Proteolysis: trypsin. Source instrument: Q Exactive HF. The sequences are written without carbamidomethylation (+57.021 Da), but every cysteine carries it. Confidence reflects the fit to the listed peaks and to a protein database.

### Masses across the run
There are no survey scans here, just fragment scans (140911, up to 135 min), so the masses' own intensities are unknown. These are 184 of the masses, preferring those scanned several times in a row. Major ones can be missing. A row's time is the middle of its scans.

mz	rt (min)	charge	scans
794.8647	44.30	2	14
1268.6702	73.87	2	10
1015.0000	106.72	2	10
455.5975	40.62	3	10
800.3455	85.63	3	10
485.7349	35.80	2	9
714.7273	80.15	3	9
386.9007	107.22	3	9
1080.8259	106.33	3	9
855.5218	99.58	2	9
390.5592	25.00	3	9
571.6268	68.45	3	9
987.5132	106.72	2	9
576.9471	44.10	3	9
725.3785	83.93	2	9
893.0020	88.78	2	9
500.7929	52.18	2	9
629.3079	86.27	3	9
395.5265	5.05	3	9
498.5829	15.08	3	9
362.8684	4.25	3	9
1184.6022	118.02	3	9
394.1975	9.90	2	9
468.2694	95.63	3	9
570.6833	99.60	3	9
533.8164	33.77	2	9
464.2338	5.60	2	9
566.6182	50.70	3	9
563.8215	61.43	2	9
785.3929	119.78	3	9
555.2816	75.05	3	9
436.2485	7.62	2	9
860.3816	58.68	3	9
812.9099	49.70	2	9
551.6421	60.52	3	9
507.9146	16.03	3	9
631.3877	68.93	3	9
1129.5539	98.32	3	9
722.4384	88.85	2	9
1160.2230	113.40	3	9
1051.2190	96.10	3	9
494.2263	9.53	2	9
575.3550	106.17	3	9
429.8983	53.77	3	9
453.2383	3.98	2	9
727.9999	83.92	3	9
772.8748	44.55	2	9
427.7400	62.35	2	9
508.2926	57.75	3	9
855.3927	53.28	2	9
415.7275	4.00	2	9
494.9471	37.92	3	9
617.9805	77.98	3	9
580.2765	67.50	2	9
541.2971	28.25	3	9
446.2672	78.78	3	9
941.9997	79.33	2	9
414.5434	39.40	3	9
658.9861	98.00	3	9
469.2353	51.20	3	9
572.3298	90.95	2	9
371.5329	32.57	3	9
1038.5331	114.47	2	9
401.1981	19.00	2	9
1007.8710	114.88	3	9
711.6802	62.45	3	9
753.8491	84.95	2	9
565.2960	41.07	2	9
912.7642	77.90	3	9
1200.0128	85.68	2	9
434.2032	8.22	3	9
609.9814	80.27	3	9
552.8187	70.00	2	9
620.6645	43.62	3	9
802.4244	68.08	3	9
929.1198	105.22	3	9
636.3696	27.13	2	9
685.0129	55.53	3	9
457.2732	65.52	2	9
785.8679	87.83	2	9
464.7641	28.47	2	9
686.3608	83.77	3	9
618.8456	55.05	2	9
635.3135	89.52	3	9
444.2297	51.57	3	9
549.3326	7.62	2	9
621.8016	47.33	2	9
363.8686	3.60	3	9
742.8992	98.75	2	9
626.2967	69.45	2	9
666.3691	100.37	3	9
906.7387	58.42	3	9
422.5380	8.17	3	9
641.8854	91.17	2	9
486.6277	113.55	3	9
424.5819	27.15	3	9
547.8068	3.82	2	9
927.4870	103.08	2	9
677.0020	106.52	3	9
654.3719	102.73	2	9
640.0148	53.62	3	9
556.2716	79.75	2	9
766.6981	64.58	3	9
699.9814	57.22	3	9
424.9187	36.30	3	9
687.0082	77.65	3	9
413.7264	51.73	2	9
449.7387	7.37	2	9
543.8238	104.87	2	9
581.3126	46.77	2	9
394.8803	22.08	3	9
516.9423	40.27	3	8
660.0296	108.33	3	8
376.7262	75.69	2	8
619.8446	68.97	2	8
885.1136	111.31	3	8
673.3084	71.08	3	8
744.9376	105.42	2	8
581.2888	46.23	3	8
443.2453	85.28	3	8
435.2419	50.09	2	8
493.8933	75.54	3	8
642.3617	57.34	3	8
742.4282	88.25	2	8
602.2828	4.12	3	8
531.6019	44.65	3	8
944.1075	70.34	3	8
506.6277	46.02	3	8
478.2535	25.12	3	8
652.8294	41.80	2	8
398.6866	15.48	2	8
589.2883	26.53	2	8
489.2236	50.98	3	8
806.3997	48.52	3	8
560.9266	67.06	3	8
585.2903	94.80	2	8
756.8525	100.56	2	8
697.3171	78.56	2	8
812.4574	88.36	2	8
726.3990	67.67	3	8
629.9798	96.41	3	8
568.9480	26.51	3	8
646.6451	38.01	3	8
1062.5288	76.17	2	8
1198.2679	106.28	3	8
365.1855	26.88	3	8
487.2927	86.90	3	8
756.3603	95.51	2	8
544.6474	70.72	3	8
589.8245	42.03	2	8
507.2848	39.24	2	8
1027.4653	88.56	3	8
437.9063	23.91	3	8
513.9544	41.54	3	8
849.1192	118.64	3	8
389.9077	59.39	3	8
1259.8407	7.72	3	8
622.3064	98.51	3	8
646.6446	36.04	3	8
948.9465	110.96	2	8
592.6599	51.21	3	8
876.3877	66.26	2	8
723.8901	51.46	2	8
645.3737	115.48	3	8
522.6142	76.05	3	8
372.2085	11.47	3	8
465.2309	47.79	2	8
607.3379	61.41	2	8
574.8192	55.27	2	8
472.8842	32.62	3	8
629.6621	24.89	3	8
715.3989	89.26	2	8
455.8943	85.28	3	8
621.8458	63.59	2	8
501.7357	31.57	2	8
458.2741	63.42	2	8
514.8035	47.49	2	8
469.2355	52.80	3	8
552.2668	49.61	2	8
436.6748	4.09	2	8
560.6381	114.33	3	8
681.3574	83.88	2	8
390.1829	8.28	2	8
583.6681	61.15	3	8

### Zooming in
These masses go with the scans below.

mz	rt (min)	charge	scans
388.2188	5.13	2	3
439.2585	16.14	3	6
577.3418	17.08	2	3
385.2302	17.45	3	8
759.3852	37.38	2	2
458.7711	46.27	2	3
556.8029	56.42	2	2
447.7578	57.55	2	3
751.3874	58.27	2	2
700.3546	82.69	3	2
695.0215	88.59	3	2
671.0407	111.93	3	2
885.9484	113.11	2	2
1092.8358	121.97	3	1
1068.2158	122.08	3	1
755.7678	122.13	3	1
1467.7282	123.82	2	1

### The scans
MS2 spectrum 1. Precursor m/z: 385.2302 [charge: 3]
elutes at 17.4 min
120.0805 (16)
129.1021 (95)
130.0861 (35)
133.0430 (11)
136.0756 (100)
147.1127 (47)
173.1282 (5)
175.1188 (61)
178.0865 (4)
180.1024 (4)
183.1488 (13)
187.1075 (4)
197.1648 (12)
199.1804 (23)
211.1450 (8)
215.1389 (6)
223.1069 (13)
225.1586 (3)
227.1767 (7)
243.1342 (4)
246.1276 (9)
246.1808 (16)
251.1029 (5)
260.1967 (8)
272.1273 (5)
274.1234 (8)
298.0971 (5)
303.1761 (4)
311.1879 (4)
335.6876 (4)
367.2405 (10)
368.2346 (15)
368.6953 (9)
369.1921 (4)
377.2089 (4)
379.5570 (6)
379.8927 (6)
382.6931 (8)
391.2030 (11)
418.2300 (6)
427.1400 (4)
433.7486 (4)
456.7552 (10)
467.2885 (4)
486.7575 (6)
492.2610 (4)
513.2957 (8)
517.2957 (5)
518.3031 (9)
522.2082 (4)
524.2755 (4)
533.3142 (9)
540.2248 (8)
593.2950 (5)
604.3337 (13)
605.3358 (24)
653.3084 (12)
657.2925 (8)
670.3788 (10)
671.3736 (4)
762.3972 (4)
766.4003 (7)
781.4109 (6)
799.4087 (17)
Peak annotations:
- 147.11: y1
- 260.20: y2
- 533.31: y4
- 670.38: y5
- 335.69: y5++
- 799.41: y6
- 456.76: y7++
- 513.30: y8++
- 311.19: b5++
- 781.41: b6
- 391.20: b6++
- 129.10: y1-H2O
- 130.09: y1-NH3
- 225.16: b2-NH3
- 467.29: b4-NH3
- 604.33: b5-NH3
- 382.69: b6-NH3++
- 379.56: precursor-NH3+++
- 427.14: int(EHC)
- 540.22: int(IEHC)
- 133.04: imm. C(cam)
- 379.89: precursor-NH3+++ isotope
ID: KLIEHCLIK
P(correct): 0.99
Alternative assignments: nothing close

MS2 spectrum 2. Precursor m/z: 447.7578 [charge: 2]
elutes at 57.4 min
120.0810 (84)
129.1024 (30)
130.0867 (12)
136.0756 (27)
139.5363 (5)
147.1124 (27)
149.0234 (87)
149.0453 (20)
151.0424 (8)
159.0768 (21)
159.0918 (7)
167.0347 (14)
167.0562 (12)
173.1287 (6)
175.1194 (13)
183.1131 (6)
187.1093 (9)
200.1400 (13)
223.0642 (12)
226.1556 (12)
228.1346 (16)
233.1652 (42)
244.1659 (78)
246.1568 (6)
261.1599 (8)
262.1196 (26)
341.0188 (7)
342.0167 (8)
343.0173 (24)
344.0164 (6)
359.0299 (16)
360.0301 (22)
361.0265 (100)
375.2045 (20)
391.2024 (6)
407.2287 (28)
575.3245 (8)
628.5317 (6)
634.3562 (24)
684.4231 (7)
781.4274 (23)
Peak annotations:
- 147.11: y1
- 244.17: y2
- 407.23: y3
- 634.36: y5
- 781.43: y6
- 261.16: b2
- 375.20: b3
- 129.10: y1-H2O
- 130.09: y1-NH3
- 226.16: y2-H2O
- 233.17: a2
- 200.14: int(NI-CO)
- 228.13: int(NI)
- 262.12: int(FN)
- 120.08: imm. F
- 136.08: imm. Y
ID: IFNIYPK
P(correct): 0.99
Alternative assignments: nothing close

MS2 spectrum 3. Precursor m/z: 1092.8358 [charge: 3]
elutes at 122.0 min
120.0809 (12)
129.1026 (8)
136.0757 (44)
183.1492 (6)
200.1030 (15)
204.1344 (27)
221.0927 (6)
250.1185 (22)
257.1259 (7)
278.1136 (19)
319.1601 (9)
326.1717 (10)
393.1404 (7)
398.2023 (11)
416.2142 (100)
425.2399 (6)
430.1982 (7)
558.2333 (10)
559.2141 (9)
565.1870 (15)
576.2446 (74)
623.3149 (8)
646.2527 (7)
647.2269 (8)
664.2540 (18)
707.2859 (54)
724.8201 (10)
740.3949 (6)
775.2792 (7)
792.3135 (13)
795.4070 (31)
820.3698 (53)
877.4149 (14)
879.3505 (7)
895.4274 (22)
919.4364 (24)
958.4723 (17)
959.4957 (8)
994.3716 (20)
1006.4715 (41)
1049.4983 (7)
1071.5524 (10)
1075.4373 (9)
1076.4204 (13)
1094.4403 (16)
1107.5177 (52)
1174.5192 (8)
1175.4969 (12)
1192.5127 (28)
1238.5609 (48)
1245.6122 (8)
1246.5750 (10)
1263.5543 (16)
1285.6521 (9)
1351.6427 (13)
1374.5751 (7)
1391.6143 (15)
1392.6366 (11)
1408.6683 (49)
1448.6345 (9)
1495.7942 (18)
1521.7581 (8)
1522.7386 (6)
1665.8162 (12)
Peak annotations:
- 204.13: y2
- 319.16: y3
- 416.21: y4
- 576.24: y5
- 707.29: y6
- 820.37: y7
- 919.44: y8
- 1006.47: y9
- 1107.52: y10
- 1238.56: y11
- 1351.64: y12
- 1408.67: y13
- 1521.76: y14
- 1665.82: y16
- 278.11: b2
- 393.14: b3
- 565.19: b5
- 664.25: b6
- 792.31: b7
- 879.35: b8
- 994.37: b9
- 1192.51: b11
- 1263.55: b12
- 1391.61: b13
- 1448.63: b14
- 129.10: y1-H2O
- 398.20: y4-H2O
- 558.23: y5-H2O
- 559.21: y5-NH3
- 646.25: b6-H2O
- 647.23: b6-NH3
- 1075.44: b10-H2O
- 1076.42: b10-NH3
- 1175.50: b11-NH3
- 1374.58: b13-NH3
- 250.12: a2
- 200.10: int(AQ)
- 221.09: int(GY)
- 257.13: int(AQG)
- 136.08: imm. Y
ID: NYDGDVQSDVVAQGYGSLGLMTSVLMCPDGK
P(correct): 0.99
Alternative assignments: nothing close

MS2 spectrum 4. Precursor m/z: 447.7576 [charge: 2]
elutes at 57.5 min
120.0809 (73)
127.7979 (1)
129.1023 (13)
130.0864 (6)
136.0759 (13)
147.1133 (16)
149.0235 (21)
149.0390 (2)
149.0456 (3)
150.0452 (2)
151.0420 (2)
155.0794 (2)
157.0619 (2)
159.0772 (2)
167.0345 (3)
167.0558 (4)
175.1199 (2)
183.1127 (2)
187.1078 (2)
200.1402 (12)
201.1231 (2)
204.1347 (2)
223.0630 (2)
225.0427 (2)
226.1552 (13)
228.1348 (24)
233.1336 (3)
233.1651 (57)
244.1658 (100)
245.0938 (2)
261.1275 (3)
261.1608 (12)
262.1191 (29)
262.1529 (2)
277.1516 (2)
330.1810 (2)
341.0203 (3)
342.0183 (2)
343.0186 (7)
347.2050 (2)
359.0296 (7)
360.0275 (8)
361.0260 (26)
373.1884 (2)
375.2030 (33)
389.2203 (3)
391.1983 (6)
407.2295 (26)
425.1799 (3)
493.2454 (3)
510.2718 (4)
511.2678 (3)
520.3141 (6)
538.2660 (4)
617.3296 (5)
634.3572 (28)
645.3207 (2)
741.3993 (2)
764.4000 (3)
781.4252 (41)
The same precursor as scan 2 and at about the same time. Shared peaks include scan 2's b2, b3, y1, y2, y3, y5 and y6.
Peak annotations:
- 147.11: y1
- 244.17: y2
- 407.23: y3
- 520.31: y4
- 634.36: y5
- 781.43: y6
- 261.16: b2
- 375.20: b3
- 129.10: y1-H2O
- 130.09: y1-NH3
- 226.16: y2-H2O
- 389.22: y3-H2O
- 617.33: y5-NH3
- 764.40: y6-NH3
- 233.17: a2
- 347.21: a3
- 200.14: int(NI-CO)
- 228.13: int(NI)
- 262.12: int(FN)
- 391.20: int(NIY)
- 538.27: int(FNIY)
- 120.08: imm. F
- 136.08: imm. Y
ID: IFNIYPK
P(correct): 0.99
Alternative assignments: nothing close

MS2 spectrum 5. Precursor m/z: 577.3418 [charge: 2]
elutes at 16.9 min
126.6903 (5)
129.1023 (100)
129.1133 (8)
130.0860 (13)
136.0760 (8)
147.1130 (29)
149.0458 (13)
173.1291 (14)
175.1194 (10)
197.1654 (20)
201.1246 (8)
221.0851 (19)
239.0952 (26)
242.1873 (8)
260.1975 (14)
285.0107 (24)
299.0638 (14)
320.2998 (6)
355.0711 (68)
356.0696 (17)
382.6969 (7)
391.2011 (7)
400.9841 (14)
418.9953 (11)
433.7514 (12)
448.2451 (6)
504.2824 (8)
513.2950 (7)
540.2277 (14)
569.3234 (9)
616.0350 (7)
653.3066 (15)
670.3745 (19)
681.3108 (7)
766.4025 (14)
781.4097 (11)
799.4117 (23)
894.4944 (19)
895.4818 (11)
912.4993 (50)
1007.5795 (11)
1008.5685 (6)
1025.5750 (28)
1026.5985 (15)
The same neutral mass as scan 1, at another charge and at about the same time. Recurring here: scan 1's b6, b6++, y1, y2, y5, y6 and y8++.
Peak annotations:
- 147.11: y1
- 260.20: y2
- 670.37: y5
- 799.41: y6
- 912.50: y7
- 1025.58: y8
- 513.30: y8++
- 242.19: b2
- 781.41: b6
- 391.20: b6++
- 894.49: b7
- 1007.58: b8
- 504.28: b8++
- 129.10: y1-H2O
- 130.09: y1-NH3
- 895.48: y7-NH3
- 448.25: y7-NH3++
- 1008.57: y8-NH3
- 382.70: b6-NH3++
- 540.23: int(IEHC)
ID: KLIEHCLIK
P(correct): 0.99
Alternative assignments: nothing close

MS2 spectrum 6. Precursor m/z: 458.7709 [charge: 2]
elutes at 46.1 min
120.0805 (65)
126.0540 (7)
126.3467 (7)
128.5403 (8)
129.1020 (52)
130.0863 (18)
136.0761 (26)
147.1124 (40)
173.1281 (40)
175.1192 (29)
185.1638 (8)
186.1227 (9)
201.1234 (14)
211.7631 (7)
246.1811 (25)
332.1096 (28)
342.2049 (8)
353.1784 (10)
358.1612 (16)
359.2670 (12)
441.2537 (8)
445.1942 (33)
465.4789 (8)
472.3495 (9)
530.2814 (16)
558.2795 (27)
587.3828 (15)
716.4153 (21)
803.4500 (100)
Peak annotations:
- 147.11: y1
- 246.18: y2
- 359.27: y3
- 472.35: y4
- 587.38: y5
- 716.42: y6
- 803.45: y7
- 201.12: b2
- 445.19: b4
- 558.28: b5
- 129.10: y1-H2O
- 130.09: y1-NH3
- 173.13: a2
- 530.28: a5
- 332.11: int(SED)
- 342.20: int(DLL)
- 358.16: int(EDL)
ID: ISEDLLVK
P(correct): 0.99
Alternative assignments: nothing close

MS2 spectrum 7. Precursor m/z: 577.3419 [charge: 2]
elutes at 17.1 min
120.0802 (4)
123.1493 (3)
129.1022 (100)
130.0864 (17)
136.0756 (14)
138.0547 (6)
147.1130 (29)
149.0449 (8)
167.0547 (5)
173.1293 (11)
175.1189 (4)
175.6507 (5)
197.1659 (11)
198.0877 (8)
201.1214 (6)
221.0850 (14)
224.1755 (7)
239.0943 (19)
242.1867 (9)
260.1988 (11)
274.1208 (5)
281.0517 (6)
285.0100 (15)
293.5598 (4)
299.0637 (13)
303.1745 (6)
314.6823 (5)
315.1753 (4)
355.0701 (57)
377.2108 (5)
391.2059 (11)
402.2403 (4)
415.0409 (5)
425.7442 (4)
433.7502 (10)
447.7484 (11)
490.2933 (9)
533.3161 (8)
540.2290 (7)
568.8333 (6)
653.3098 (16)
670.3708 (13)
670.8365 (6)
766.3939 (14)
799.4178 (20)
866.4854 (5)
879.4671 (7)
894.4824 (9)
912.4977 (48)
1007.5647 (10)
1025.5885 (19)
The same precursor as scan 5 and at about the same time. Recurring here: that scan's b7, b8, y1, y2, y5, y6, y7 and y8.
Peak annotations:
- 147.11: y1
- 260.20: y2
- 533.32: y4
- 670.37: y5
- 799.42: y6
- 912.50: y7
- 1025.59: y8
- 242.19: b2
- 391.21: b6++
- 894.48: b7
- 447.75: b7++
- 1007.56: b8
- 129.10: y1-H2O
- 130.09: y1-NH3
- 224.18: b2-H2O
- 568.83: precursor-NH3++
ID: KLIEHCLIK
P(correct): 0.99
Alternative assignments: nothing close

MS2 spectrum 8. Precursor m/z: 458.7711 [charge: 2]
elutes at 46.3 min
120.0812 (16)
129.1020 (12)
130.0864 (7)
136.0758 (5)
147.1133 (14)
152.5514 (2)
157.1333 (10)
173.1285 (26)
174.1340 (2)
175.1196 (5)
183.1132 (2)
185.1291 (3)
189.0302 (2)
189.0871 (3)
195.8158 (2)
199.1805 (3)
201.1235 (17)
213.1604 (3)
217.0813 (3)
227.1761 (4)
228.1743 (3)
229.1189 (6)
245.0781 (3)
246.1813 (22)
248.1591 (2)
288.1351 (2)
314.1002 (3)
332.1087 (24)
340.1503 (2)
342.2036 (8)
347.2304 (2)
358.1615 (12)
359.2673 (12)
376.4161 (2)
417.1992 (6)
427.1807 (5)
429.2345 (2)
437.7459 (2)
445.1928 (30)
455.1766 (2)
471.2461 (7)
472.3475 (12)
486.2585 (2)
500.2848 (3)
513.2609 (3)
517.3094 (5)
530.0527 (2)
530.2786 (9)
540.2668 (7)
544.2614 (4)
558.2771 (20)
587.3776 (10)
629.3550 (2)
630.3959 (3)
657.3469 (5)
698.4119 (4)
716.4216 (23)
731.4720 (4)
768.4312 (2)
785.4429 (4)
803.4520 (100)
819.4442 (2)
Same precursor as scan 6 and at about the same time. The peaks in common include scan 6's b5, y1, y2, y3, y4, y5, y6 and y7.
Peak annotations:
- 147.11: y1
- 246.18: y2
- 359.27: y3
- 472.35: y4
- 587.38: y5
- 716.42: y6
- 803.45: y7
- 201.12: b2
- 445.19: b4
- 558.28: b5
- 129.10: y1-H2O
- 130.09: y1-NH3
- 698.41: y6-H2O
- 785.44: y7-H2O
- 183.11: b2-H2O
- 427.18: b4-H2O
- 540.27: b5-H2O
- 173.13: a2
- 417.20: a4
- 530.28: a5
- 189.09: int(SE-CO)
- 199.18: int(LL-CO)
- 213.16: int(LV)
- 217.08: int(SE)
- 227.18: int(LL)
- 229.12: int(DL)
- 245.08: int(ED)
- 314.10: int(SED-H2O)
- 332.11: int(SED)
- 340.15: int(EDL-H2O)
- 342.20: int(DLL)
- 358.16: int(EDL)
- 471.25: int(EDLL)
- 174.13: a2 isotope
ID: ISEDLLVK
P(correct): 0.99
Alternative assignments: nothing close

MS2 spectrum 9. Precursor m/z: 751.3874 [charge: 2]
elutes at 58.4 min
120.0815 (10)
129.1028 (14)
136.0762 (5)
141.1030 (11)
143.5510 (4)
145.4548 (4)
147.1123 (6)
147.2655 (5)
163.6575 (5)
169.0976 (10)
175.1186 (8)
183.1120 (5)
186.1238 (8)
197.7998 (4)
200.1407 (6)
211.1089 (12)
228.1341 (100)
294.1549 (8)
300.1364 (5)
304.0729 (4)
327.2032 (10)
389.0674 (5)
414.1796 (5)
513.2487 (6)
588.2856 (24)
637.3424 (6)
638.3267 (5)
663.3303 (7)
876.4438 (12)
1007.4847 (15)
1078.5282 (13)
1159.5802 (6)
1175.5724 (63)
Peak annotations:
- 147.11: y1
- 663.33: y6
- 876.44: y8
- 1007.48: y9
- 1078.53: y10
- 1175.57: y11
- 588.29: y11++
- 228.13: b2
- 327.20: b3
- 129.10: y1-H2O
- 211.11: b2-NH3
- 200.14: a2
- 141.10: int(PA-CO)
- 169.10: int(PA)
- 300.14: int(PAM)
- 414.18: int(PAMN)
- 513.25: int(PAMNV)
ID: LNVPAMNVNDSVTK
P(correct): 0.99
Alternative assignments: nothing close

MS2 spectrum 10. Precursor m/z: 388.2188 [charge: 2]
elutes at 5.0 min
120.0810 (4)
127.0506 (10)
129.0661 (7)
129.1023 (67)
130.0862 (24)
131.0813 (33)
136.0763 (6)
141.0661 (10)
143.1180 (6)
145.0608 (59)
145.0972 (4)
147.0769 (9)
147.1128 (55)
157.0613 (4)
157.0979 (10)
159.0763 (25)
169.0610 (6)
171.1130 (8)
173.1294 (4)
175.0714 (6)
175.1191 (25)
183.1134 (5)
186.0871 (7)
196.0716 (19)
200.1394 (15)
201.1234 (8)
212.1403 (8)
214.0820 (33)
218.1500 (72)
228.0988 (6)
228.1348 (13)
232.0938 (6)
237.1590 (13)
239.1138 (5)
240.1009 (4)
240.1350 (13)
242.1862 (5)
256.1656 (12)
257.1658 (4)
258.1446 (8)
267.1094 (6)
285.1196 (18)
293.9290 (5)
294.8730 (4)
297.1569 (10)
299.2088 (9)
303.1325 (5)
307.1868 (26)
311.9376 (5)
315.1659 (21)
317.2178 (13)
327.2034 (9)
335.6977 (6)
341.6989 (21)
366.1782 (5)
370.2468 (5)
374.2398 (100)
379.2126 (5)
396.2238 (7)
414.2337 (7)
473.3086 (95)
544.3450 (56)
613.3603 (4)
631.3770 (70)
Peak annotations:
- 147.11: y1
- 218.15: y2
- 317.22: y3
- 374.24: y4
- 473.31: y5
- 237.16: y5++
- 544.35: y6
- 631.38: y7
- 145.06: b2
- 232.09: b3
- 303.13: b4
- 129.10: y1-H2O
- 130.09: y1-NH3
- 200.14: y2-H2O
- 201.12: y2-NH3
- 299.21: y3-H2O
- 307.19: y7-H2O++
- 127.05: b2-H2O
- 214.08: b3-H2O
- 285.12: b4-H2O
- 379.21: precursor-H2O++
- 131.08: int(SA-CO)
- 141.07: int(SA-H2O)
- 143.12: int(AV-CO)
- 147.08: int(SS-CO)
- 157.06: int(SS-H2O)
- 157.10: int(VG)
- 159.08: int(SA)
- 171.11: int(AV)
- 175.07: int(SS)
- 228.13: int(AVG)
- 240.14: int(SAV-H2O)
- 256.17: int(VGV)
- 258.14: int(SAV)
- 315.17: int(SAVG)
- 327.20: int(AVGV)
ID: GSSAVGVAK
P(correct): 0.99
Alternative assignments: nothing close

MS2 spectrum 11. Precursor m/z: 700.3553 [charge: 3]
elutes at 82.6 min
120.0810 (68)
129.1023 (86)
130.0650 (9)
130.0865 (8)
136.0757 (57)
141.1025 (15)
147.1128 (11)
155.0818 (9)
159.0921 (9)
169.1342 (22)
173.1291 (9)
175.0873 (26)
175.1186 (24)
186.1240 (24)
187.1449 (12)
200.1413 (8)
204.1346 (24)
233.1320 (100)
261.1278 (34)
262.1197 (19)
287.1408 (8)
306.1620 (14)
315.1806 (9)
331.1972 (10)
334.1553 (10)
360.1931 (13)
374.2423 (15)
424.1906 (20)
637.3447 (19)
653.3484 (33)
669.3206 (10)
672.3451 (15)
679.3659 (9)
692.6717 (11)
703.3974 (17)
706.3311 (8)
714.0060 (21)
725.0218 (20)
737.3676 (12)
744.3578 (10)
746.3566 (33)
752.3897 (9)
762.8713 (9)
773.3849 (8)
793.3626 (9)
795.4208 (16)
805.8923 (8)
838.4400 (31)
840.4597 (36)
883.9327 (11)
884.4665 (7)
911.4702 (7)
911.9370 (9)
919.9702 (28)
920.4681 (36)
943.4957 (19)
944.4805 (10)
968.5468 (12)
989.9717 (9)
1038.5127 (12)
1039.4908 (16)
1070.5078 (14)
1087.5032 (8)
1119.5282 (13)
Peak annotations:
- 147.11: y1
- 204.13: y2
- 374.24: y4
- 703.40: y7
- 840.46: y8
- 968.55: y9
- 838.44: y16++
- 919.97: y17++
- 261.13: b2
- 424.19: b3
- 129.10: y1-H2O
- 130.09: y1-NH3
- 186.12: y2-H2O
- 360.19: b3-CH4SO
- 233.13: a2
- 120.08: imm. F
- 136.08: imm. Y
- 920.47: y17++ isotope
ID: M(ox)LYSSSFDALKHSLEGIGK
P(correct): 0.90
Alternative assignments: nothing close

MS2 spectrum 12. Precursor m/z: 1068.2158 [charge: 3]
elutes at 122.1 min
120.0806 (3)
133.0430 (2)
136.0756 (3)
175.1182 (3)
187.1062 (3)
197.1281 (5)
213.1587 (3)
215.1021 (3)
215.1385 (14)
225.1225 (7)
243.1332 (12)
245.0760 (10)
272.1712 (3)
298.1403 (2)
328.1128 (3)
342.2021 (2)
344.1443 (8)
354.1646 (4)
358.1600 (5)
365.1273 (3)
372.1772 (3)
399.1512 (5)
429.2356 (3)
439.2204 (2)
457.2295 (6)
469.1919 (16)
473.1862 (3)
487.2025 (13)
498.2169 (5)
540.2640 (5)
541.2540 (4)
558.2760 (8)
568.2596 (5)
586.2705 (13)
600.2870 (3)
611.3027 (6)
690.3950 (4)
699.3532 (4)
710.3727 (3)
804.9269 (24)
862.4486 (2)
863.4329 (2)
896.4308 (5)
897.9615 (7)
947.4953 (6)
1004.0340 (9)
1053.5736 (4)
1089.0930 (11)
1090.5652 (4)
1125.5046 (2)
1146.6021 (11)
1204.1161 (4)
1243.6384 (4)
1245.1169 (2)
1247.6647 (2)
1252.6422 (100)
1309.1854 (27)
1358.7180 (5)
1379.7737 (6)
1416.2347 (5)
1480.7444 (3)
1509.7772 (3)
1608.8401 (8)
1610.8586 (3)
Peak annotations: none
ID: no confident match

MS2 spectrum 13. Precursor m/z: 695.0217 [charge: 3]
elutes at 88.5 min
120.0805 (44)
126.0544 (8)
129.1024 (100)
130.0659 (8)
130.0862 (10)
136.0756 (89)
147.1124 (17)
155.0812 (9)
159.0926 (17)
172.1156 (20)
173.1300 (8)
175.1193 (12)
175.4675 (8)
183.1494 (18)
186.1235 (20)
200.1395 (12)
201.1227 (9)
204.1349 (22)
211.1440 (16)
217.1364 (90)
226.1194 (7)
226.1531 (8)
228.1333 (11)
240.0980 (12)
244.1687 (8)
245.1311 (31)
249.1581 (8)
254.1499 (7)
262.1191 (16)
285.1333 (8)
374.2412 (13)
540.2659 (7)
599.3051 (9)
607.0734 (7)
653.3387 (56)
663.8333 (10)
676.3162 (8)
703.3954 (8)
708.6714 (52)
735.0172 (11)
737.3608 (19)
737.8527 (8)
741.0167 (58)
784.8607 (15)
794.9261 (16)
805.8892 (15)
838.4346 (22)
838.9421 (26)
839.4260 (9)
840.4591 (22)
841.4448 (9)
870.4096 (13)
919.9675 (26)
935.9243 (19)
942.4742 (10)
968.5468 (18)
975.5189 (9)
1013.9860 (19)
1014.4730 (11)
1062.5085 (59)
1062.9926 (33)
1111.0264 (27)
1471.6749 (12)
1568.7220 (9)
Against scan 11, the neutral mass is about 16.00 Da lighter. Recurring here: that scan's y1, y2, y4, y7, y8, y9, y16++ and y17++. Moved by the same mass: scan 11's b2 to 245.13.
Peak annotations:
- 147.11: y1
- 204.13: y2
- 374.24: y4
- 703.40: y7
- 840.46: y8
- 968.55: y9
- 794.93: y15++
- 838.43: y16++
- 919.97: y17++
- 245.13: b2
- 129.10: y1-H2O
- 130.09: y1-NH3
- 186.12: y2-H2O
- 217.14: a2
- 228.13: int(GIG)
- 120.08: imm. F
- 136.08: imm. Y
- 838.94: y16++ isotope
ID: MLYSSSFDALKHSLEGIGK
P(correct): 0.99
Alternative assignments: nothing close

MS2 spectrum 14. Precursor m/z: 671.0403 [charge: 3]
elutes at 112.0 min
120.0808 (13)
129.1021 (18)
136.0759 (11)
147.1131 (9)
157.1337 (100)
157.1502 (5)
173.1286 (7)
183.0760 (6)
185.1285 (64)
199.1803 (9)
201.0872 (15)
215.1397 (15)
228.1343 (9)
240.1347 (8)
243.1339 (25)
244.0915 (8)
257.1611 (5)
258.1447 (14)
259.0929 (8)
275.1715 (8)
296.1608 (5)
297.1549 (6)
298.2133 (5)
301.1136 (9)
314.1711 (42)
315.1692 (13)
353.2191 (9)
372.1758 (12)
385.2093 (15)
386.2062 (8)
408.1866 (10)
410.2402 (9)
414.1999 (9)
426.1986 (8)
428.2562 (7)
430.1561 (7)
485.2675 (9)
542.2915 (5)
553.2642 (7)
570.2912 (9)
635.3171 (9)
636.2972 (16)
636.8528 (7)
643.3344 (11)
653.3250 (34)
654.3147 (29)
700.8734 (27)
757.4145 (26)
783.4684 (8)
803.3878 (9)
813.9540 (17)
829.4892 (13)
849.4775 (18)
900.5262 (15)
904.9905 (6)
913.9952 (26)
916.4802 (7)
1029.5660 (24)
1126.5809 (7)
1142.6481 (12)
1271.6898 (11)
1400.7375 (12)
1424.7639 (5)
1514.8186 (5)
Peak annotations:
- 147.11: y1
- 1400.74: y11
- 700.87: y11++
- 757.41: y12++
- 813.95: y13++
- 914.00: y15++
- 185.13: b2
- 385.21: b4
- 129.10: y1-H2O
- 904.99: y15-H2O++
- 157.13: a2
- 296.16: int(AEI-H2O)
- 314.17: int(AEI)
- 372.18: int(ED(me)L)
ID: IAAEILNNED(me)LRAQWLK
P(correct): 0.15
Alternative assignments: IAAEILNNE(me)DLRAQWLK, probability 0.15; IAAEILNNEDLR(me)AQWLK, probability 0.05; something else, probability 0.65
The site of the modification is ambiguous.

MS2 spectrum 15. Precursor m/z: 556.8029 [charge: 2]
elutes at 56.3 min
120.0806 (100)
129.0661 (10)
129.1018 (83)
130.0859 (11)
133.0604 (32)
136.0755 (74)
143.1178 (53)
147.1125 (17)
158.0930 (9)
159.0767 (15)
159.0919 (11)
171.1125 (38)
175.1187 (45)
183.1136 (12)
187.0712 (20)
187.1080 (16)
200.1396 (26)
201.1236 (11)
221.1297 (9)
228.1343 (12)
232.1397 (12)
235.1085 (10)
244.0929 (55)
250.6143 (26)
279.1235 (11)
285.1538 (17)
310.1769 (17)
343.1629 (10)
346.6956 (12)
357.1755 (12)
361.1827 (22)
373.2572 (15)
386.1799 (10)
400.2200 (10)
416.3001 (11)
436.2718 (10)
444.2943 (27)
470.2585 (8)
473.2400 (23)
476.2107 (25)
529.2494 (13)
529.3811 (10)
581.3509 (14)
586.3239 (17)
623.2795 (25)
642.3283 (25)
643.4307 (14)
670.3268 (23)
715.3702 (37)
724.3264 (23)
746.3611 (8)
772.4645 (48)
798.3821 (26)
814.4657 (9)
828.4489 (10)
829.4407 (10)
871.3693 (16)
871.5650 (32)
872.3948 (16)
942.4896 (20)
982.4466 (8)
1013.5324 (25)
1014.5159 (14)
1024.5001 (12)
Peak annotations:
- 147.11: y1
- 310.18: y2
- 473.24: y3
- 586.32: y4
- 715.37: y5
- 828.45: y6
- 942.49: y7
- 1013.53: y8
- 171.11: b2
- 285.15: b3
- 129.10: y1-H2O
- 130.09: y1-NH3
- 143.12: a2
- 357.18: int(NIE)
- 470.26: int(NIEL)
- 136.08: imm. Y
ID: VANIELYYK
P(correct): 0.99
Alternative assignments: nothing close

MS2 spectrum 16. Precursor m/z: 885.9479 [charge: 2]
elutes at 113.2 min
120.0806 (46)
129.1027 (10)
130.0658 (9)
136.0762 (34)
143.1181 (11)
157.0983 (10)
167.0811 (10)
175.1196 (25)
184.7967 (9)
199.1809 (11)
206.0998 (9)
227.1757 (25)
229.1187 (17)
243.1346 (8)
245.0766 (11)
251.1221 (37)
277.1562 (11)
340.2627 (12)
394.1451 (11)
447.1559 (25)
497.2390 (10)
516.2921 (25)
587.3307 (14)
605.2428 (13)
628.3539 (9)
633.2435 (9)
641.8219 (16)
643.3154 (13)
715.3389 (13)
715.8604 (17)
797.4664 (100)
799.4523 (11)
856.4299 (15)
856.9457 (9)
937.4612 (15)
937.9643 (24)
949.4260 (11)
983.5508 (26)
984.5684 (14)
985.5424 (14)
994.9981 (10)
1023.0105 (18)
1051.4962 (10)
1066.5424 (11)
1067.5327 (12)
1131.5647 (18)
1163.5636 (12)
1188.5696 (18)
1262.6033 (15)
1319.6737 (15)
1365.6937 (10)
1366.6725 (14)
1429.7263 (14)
Peak annotations:
- 175.12: y1
- 516.29: y4
- 587.33: y5
- 797.47: y7
- 983.55: y8
- 229.12: b2
- 1365.69: y12-CH4SO
- 447.16: int(PSM(ox)D)
- 120.08: imm. F
ID: LDIPSM(ox)DWPIAPFPR
P(correct): 0.99
Alternative assignments: nothing close

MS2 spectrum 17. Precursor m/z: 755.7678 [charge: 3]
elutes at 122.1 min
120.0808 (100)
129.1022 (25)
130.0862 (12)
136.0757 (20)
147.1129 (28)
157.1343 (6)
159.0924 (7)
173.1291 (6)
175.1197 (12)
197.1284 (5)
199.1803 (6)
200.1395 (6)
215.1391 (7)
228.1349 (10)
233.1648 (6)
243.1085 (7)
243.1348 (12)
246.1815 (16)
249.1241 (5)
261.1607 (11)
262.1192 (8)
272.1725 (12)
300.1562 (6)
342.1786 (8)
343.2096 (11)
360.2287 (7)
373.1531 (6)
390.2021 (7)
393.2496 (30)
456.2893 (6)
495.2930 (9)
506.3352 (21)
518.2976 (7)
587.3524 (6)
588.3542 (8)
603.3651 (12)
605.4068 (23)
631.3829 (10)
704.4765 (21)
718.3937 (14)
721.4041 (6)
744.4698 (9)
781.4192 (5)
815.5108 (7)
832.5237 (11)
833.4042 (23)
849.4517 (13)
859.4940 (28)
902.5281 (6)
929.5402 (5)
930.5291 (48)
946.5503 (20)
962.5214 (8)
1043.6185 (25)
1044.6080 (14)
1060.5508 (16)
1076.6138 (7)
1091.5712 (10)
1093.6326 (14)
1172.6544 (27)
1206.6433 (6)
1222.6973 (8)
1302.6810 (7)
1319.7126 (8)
Peak annotations:
- 147.11: y1
- 246.18: y2
- 393.25: y3
- 197.13: y3++
- 506.34: y4
- 605.41: y5
- 704.48: y6
- 832.52: y7
- 1093.63: y9
- 1222.70: y10
- 518.30: b4
- 631.38: b5
- 744.47: b6
- 859.49: b7
- 930.53: b8
- 1043.62: b9
- 1172.65: b10
- 1319.71: b11
- 781.42: b13++
- 129.10: y1-H2O
- 130.09: y1-NH3
- 815.51: y7-NH3
- 929.54: y8-NH3
- 1076.61: y9-NH3
- 1302.68: b11-NH3
- 200.14: int(QV-CO)
- 215.14: int(EL-CO)
- 228.13: int(QV)
- 233.16: int(LF-CO)
- 243.11: int(NQ)
- 243.13: int(EL)
- 261.16: int(LF)
- 262.12: int(FN)
- 300.16: int(LDA)
- 342.18: int(NQV)
- 360.23: int(VIF)
- 390.20: int(LFE)
- 120.08: imm. F
ID: KLFELLDALEFNQVVIFVK
P(correct): 0.99
Alternative assignments: nothing close

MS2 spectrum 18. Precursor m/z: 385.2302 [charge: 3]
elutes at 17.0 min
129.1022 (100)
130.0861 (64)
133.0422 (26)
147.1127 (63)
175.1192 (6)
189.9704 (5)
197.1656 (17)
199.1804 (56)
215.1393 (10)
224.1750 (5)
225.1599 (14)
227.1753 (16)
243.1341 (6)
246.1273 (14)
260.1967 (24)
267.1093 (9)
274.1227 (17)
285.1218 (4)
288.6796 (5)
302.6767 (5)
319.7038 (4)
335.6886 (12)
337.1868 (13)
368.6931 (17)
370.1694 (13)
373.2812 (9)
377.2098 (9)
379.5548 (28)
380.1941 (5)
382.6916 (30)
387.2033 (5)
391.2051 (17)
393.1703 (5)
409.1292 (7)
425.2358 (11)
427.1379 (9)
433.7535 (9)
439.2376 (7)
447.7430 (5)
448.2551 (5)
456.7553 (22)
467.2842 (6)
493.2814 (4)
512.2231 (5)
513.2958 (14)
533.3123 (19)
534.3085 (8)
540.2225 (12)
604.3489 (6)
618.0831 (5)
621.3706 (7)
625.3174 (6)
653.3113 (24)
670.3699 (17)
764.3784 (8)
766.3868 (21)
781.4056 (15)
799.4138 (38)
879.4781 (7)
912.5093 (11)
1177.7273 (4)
Same precursor as scan 1 and at about the same time. The peaks in common include scan 1's y1, y2, y4, y5, y5++, y6, y7++ and y8++.
Peak annotations:
- 147.11: y1
- 260.20: y2
- 373.28: y3
- 533.31: y4
- 670.37: y5
- 335.69: y5++
- 799.41: y6
- 456.76: y7++
- 513.30: y8++
- 621.37: b5
- 781.41: b6
- 391.21: b6++
- 447.74: b7++
- 129.10: y1-H2O
- 130.09: y1-NH3
- 224.18: b2-H2O
- 225.16: b2-NH3
- 467.28: b4-NH3
- 604.35: b5-NH3
- 302.68: b5-NH3++
- 764.38: b6-NH3
- 382.69: b6-NH3++
- 439.24: b7-NH3++
- 379.55: precursor-NH3+++
- 199.18: int(LI-CO)
- 215.14: int(IE-CO)
- 227.18: int(LI)
- 243.13: int(IE)
- 246.13: int(CL-CO)
- 267.11: int(EH)
- 274.12: int(CL)
- 380.19: int(IEH)
- 387.20: int(CLI)
- 409.13: int(EHC-H2O)
- 427.14: int(EHC)
- 540.22: int(IEHC)
- 133.04: imm. C(cam)
ID: KLIEHCLIK
P(correct): 0.99
Alternative assignments: nothing close

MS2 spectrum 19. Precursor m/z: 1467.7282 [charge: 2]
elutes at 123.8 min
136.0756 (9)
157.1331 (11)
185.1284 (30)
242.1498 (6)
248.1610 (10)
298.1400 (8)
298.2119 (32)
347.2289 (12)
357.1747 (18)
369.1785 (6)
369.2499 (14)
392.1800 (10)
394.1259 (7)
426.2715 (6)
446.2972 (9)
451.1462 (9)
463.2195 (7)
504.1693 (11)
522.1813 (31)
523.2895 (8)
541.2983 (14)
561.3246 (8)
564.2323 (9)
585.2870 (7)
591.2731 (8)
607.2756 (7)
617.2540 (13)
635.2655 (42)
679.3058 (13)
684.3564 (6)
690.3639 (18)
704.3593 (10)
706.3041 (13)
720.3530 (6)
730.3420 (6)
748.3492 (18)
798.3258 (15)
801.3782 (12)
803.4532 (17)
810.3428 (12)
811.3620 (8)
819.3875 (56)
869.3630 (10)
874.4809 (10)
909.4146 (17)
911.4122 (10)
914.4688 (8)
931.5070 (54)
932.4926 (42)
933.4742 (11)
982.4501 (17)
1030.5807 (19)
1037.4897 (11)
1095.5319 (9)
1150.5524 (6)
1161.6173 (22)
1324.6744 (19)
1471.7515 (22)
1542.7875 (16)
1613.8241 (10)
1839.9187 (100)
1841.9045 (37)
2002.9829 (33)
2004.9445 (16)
Peak annotations:
- 1161.62: y11
- 1324.67: y12
- 1471.75: y13
- 1542.79: y14
- 1613.82: y15
- 1839.92: y17
- 2002.98: y18
- 185.13: b2
- 298.21: b3
- 369.25: b4
- 426.27: b5
- 541.30: b6
- 704.36: b7
- 819.39: b8
- 1095.53: b10
- 523.29: b6-H2O
- 801.38: b8-H2O
- 914.47: b9-H2O
- 157.13: a2
- 242.15: int(LAG)
- 298.14: int(PEA)
- 357.17: int(LAGD)
- 369.18: int(PEAA)
- 392.18: int(YDI)
- 394.13: int(DYD)
- 451.15: int(GDYD)
- 679.31: int(PEAAFY)
- 136.08: imm. Y
ID: AILAGDYDIYPEAAFYM(ox)VGAIED(me)VVAK
P(correct): 0.45
Alternative assignments: AILAGDYDIYPEAAFYM(ox)VGAIE(me)DVVAK, probability 0.35; something else, probability 0.20
The site of the modification is ambiguous.

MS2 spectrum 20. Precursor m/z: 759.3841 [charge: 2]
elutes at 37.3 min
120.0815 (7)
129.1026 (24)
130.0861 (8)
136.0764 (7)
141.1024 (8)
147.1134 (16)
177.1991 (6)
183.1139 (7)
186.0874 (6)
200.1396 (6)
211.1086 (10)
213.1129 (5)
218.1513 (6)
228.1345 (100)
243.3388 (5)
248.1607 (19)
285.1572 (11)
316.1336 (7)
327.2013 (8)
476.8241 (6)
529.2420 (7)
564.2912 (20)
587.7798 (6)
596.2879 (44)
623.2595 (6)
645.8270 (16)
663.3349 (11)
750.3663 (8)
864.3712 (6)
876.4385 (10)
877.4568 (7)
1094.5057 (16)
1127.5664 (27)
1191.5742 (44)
Against scan 9, the neutral mass is about 15.99 Da heavier. Recurring here: that scan's b2, b3, y1, y6 and y8. Moved by the same mass, divided by the ion's charge: scan 9's y10 to 1094.51, y11 to 1191.57, y11++ to 596.29.
Peak annotations:
- 147.11: y1
- 248.16: y2
- 663.33: y6
- 876.44: y8
- 1094.51: y10
- 1191.57: y11
- 596.29: y11++
- 645.83: y12++
- 228.13: b2
- 327.20: b3
- 129.10: y1-H2O
- 130.09: y1-NH3
- 1127.57: y11-CH4SO
- 564.29: y11-CH4SO++
- 587.78: y11-NH3++
- 211.11: b2-NH3
- 200.14: a2
- 750.37: precursor-H2O++
- 316.13: int(PAM(ox))
- 529.24: int(PAM(ox)NV)
ID: LNVPAM(ox)NVNDSVTK
P(correct): 0.99
Alternative assignments: nothing close

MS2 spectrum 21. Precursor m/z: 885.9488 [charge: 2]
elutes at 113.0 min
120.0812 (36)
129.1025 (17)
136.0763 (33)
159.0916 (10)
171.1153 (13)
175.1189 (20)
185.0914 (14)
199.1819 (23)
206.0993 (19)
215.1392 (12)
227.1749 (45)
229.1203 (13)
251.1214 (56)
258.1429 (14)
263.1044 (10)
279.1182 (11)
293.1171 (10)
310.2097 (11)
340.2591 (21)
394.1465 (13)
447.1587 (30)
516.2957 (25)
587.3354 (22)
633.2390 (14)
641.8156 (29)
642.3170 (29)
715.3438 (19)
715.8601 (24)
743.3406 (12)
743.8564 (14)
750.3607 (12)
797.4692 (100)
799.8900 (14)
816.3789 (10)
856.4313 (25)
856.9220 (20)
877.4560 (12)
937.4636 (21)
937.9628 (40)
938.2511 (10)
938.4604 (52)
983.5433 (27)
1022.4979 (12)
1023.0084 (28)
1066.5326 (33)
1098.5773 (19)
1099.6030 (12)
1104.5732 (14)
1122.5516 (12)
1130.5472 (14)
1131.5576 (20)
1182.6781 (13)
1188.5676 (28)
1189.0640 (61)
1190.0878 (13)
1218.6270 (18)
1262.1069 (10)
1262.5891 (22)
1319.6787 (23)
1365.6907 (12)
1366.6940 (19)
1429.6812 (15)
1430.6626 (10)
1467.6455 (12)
The same precursor as scan 16 and at about the same time. The peaks in common include scan 16's b2, y1, y4, y5, y7 and y8.
Peak annotations:
- 175.12: y1
- 516.30: y4
- 587.34: y5
- 797.47: y7
- 983.54: y8
- 1098.58: y9
- 1429.68: y12
- 715.34: y12++
- 229.12: b2
- 1365.69: y12-CH4SO
- 447.16: int(PSM(ox)D)
- 633.24: int(PSM(ox)DW)
- 120.08: imm. F
- 159.09: imm. W
- 1366.69: y12-CH4SO isotope
ID: LDIPSM(ox)DWPIAPFPR
P(correct): 0.99
Alternative assignments: nothing close

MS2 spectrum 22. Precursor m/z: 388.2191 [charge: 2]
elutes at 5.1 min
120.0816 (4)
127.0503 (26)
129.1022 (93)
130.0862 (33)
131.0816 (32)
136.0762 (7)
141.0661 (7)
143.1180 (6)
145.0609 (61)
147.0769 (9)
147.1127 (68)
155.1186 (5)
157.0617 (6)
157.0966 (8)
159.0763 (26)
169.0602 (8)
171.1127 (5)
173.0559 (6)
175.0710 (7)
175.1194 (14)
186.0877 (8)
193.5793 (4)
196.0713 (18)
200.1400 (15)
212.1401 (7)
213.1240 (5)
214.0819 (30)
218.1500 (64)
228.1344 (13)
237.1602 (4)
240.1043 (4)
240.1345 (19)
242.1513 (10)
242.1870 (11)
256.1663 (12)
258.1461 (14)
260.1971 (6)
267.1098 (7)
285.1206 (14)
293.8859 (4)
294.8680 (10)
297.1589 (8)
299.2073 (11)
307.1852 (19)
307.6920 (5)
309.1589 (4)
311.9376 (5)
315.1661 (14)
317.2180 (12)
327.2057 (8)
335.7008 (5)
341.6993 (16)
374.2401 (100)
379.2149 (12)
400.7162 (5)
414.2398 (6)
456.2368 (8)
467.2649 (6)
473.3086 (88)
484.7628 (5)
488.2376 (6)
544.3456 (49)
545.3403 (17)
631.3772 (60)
The same precursor as scan 10 and at about the same time. The peaks in common include scan 10's y1, y2, y3, y4, y5, y5++, y6 and y7.
Peak annotations:
- 147.11: y1
- 218.15: y2
- 317.22: y3
- 374.24: y4
- 473.31: y5
- 237.16: y5++
- 544.35: y6
- 631.38: y7
- 145.06: b2
- 129.10: y1-H2O
- 130.09: y1-NH3
- 200.14: y2-H2O
- 299.21: y3-H2O
- 307.19: y7-H2O++
- 127.05: b2-H2O
- 214.08: b3-H2O
- 285.12: b4-H2O
- 379.21: precursor-H2O++
- 131.08: int(SA-CO)
- 141.07: int(SA-H2O)
- 143.12: int(AV-CO)
- 147.08: int(SS-CO)
- 157.06: int(SS-H2O)
- 157.10: int(VG)
- 159.08: int(SA)
- 171.11: int(AV)
- 175.07: int(SS)
- 228.13: int(AVG)
- 240.13: int(SAV-H2O)
- 256.17: int(VGV)
- 258.15: int(SAV)
- 315.17: int(SAVG)
- 327.21: int(AVGV)
ID: GSSAVGVAK
P(correct): 0.99
Alternative assignments: nothing close

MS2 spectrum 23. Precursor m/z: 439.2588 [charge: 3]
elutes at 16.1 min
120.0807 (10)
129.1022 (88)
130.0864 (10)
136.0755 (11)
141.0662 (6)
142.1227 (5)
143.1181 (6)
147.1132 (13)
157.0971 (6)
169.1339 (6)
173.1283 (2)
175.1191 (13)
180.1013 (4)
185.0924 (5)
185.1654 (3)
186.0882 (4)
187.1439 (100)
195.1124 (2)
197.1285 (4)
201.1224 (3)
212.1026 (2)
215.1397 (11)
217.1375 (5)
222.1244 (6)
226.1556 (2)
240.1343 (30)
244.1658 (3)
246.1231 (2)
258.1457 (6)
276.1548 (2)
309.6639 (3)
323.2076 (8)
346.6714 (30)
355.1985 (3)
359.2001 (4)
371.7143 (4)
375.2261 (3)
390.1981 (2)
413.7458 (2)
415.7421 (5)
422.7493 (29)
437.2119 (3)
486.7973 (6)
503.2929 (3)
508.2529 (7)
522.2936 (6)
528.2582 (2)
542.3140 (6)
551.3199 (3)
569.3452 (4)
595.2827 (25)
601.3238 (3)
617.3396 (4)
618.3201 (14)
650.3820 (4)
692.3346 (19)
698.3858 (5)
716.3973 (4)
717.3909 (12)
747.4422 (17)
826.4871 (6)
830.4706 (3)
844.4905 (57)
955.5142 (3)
Peak annotations:
- 147.11: y1
- 276.15: y2
- 375.23: y3
- 522.29: y4
- 650.38: y5
- 747.44: y6
- 844.49: y7
- 422.75: y7++
- 486.80: y8++
- 551.32: y9++
- 215.14: b2
- 129.10: y1-H2O
- 130.09: y1-NH3
- 258.15: y2-H2O
- 826.49: y7-H2O
- 413.75: y7-H2O++
- 542.31: y9-H2O++
- 197.13: b2-H2O
- 187.14: a2
- 195.11: int(PP)
- 226.16: int(KP)
- 323.21: int(KPP)
- 355.20: int(EKP)
- 569.35: int(PPKFV)
- 698.39: int(PPKFVE)
- 120.08: imm. F
ID: TIEKPPKFVEK
P(correct): 0.99
Alternative assignments: nothing close

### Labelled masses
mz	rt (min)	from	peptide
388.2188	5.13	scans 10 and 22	GSSAVGVAK
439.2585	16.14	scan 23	TIEKPPKFVEK
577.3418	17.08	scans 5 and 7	KLIEHCLIK
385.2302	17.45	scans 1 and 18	KLIEHCLIK
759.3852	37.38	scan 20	LNVPAM(ox)NVNDSVTK
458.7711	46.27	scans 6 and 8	ISEDLLVK
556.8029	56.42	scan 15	VANIELYYK
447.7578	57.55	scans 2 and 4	IFNIYPK
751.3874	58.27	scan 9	LNVPAMNVNDSVTK
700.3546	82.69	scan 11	M(ox)LYSSSFDALKHSLEGIGK
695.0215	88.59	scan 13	MLYSSSFDALKHSLEGIGK
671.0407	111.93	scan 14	IAAEILNNED(me)LRAQWLK (only a guess)
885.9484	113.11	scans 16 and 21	LDIPSM(ox)DWPIAPFPR
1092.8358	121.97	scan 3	NYDGDVQSDVVAQGYGSLGLMTSVLMCPDGK
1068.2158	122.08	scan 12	no label
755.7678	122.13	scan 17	KLFELLDALEFNQVVIFVK
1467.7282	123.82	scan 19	AILAGDYDIYPEAAFYM(ox)VGAIED(me)VVAK (site uncertain)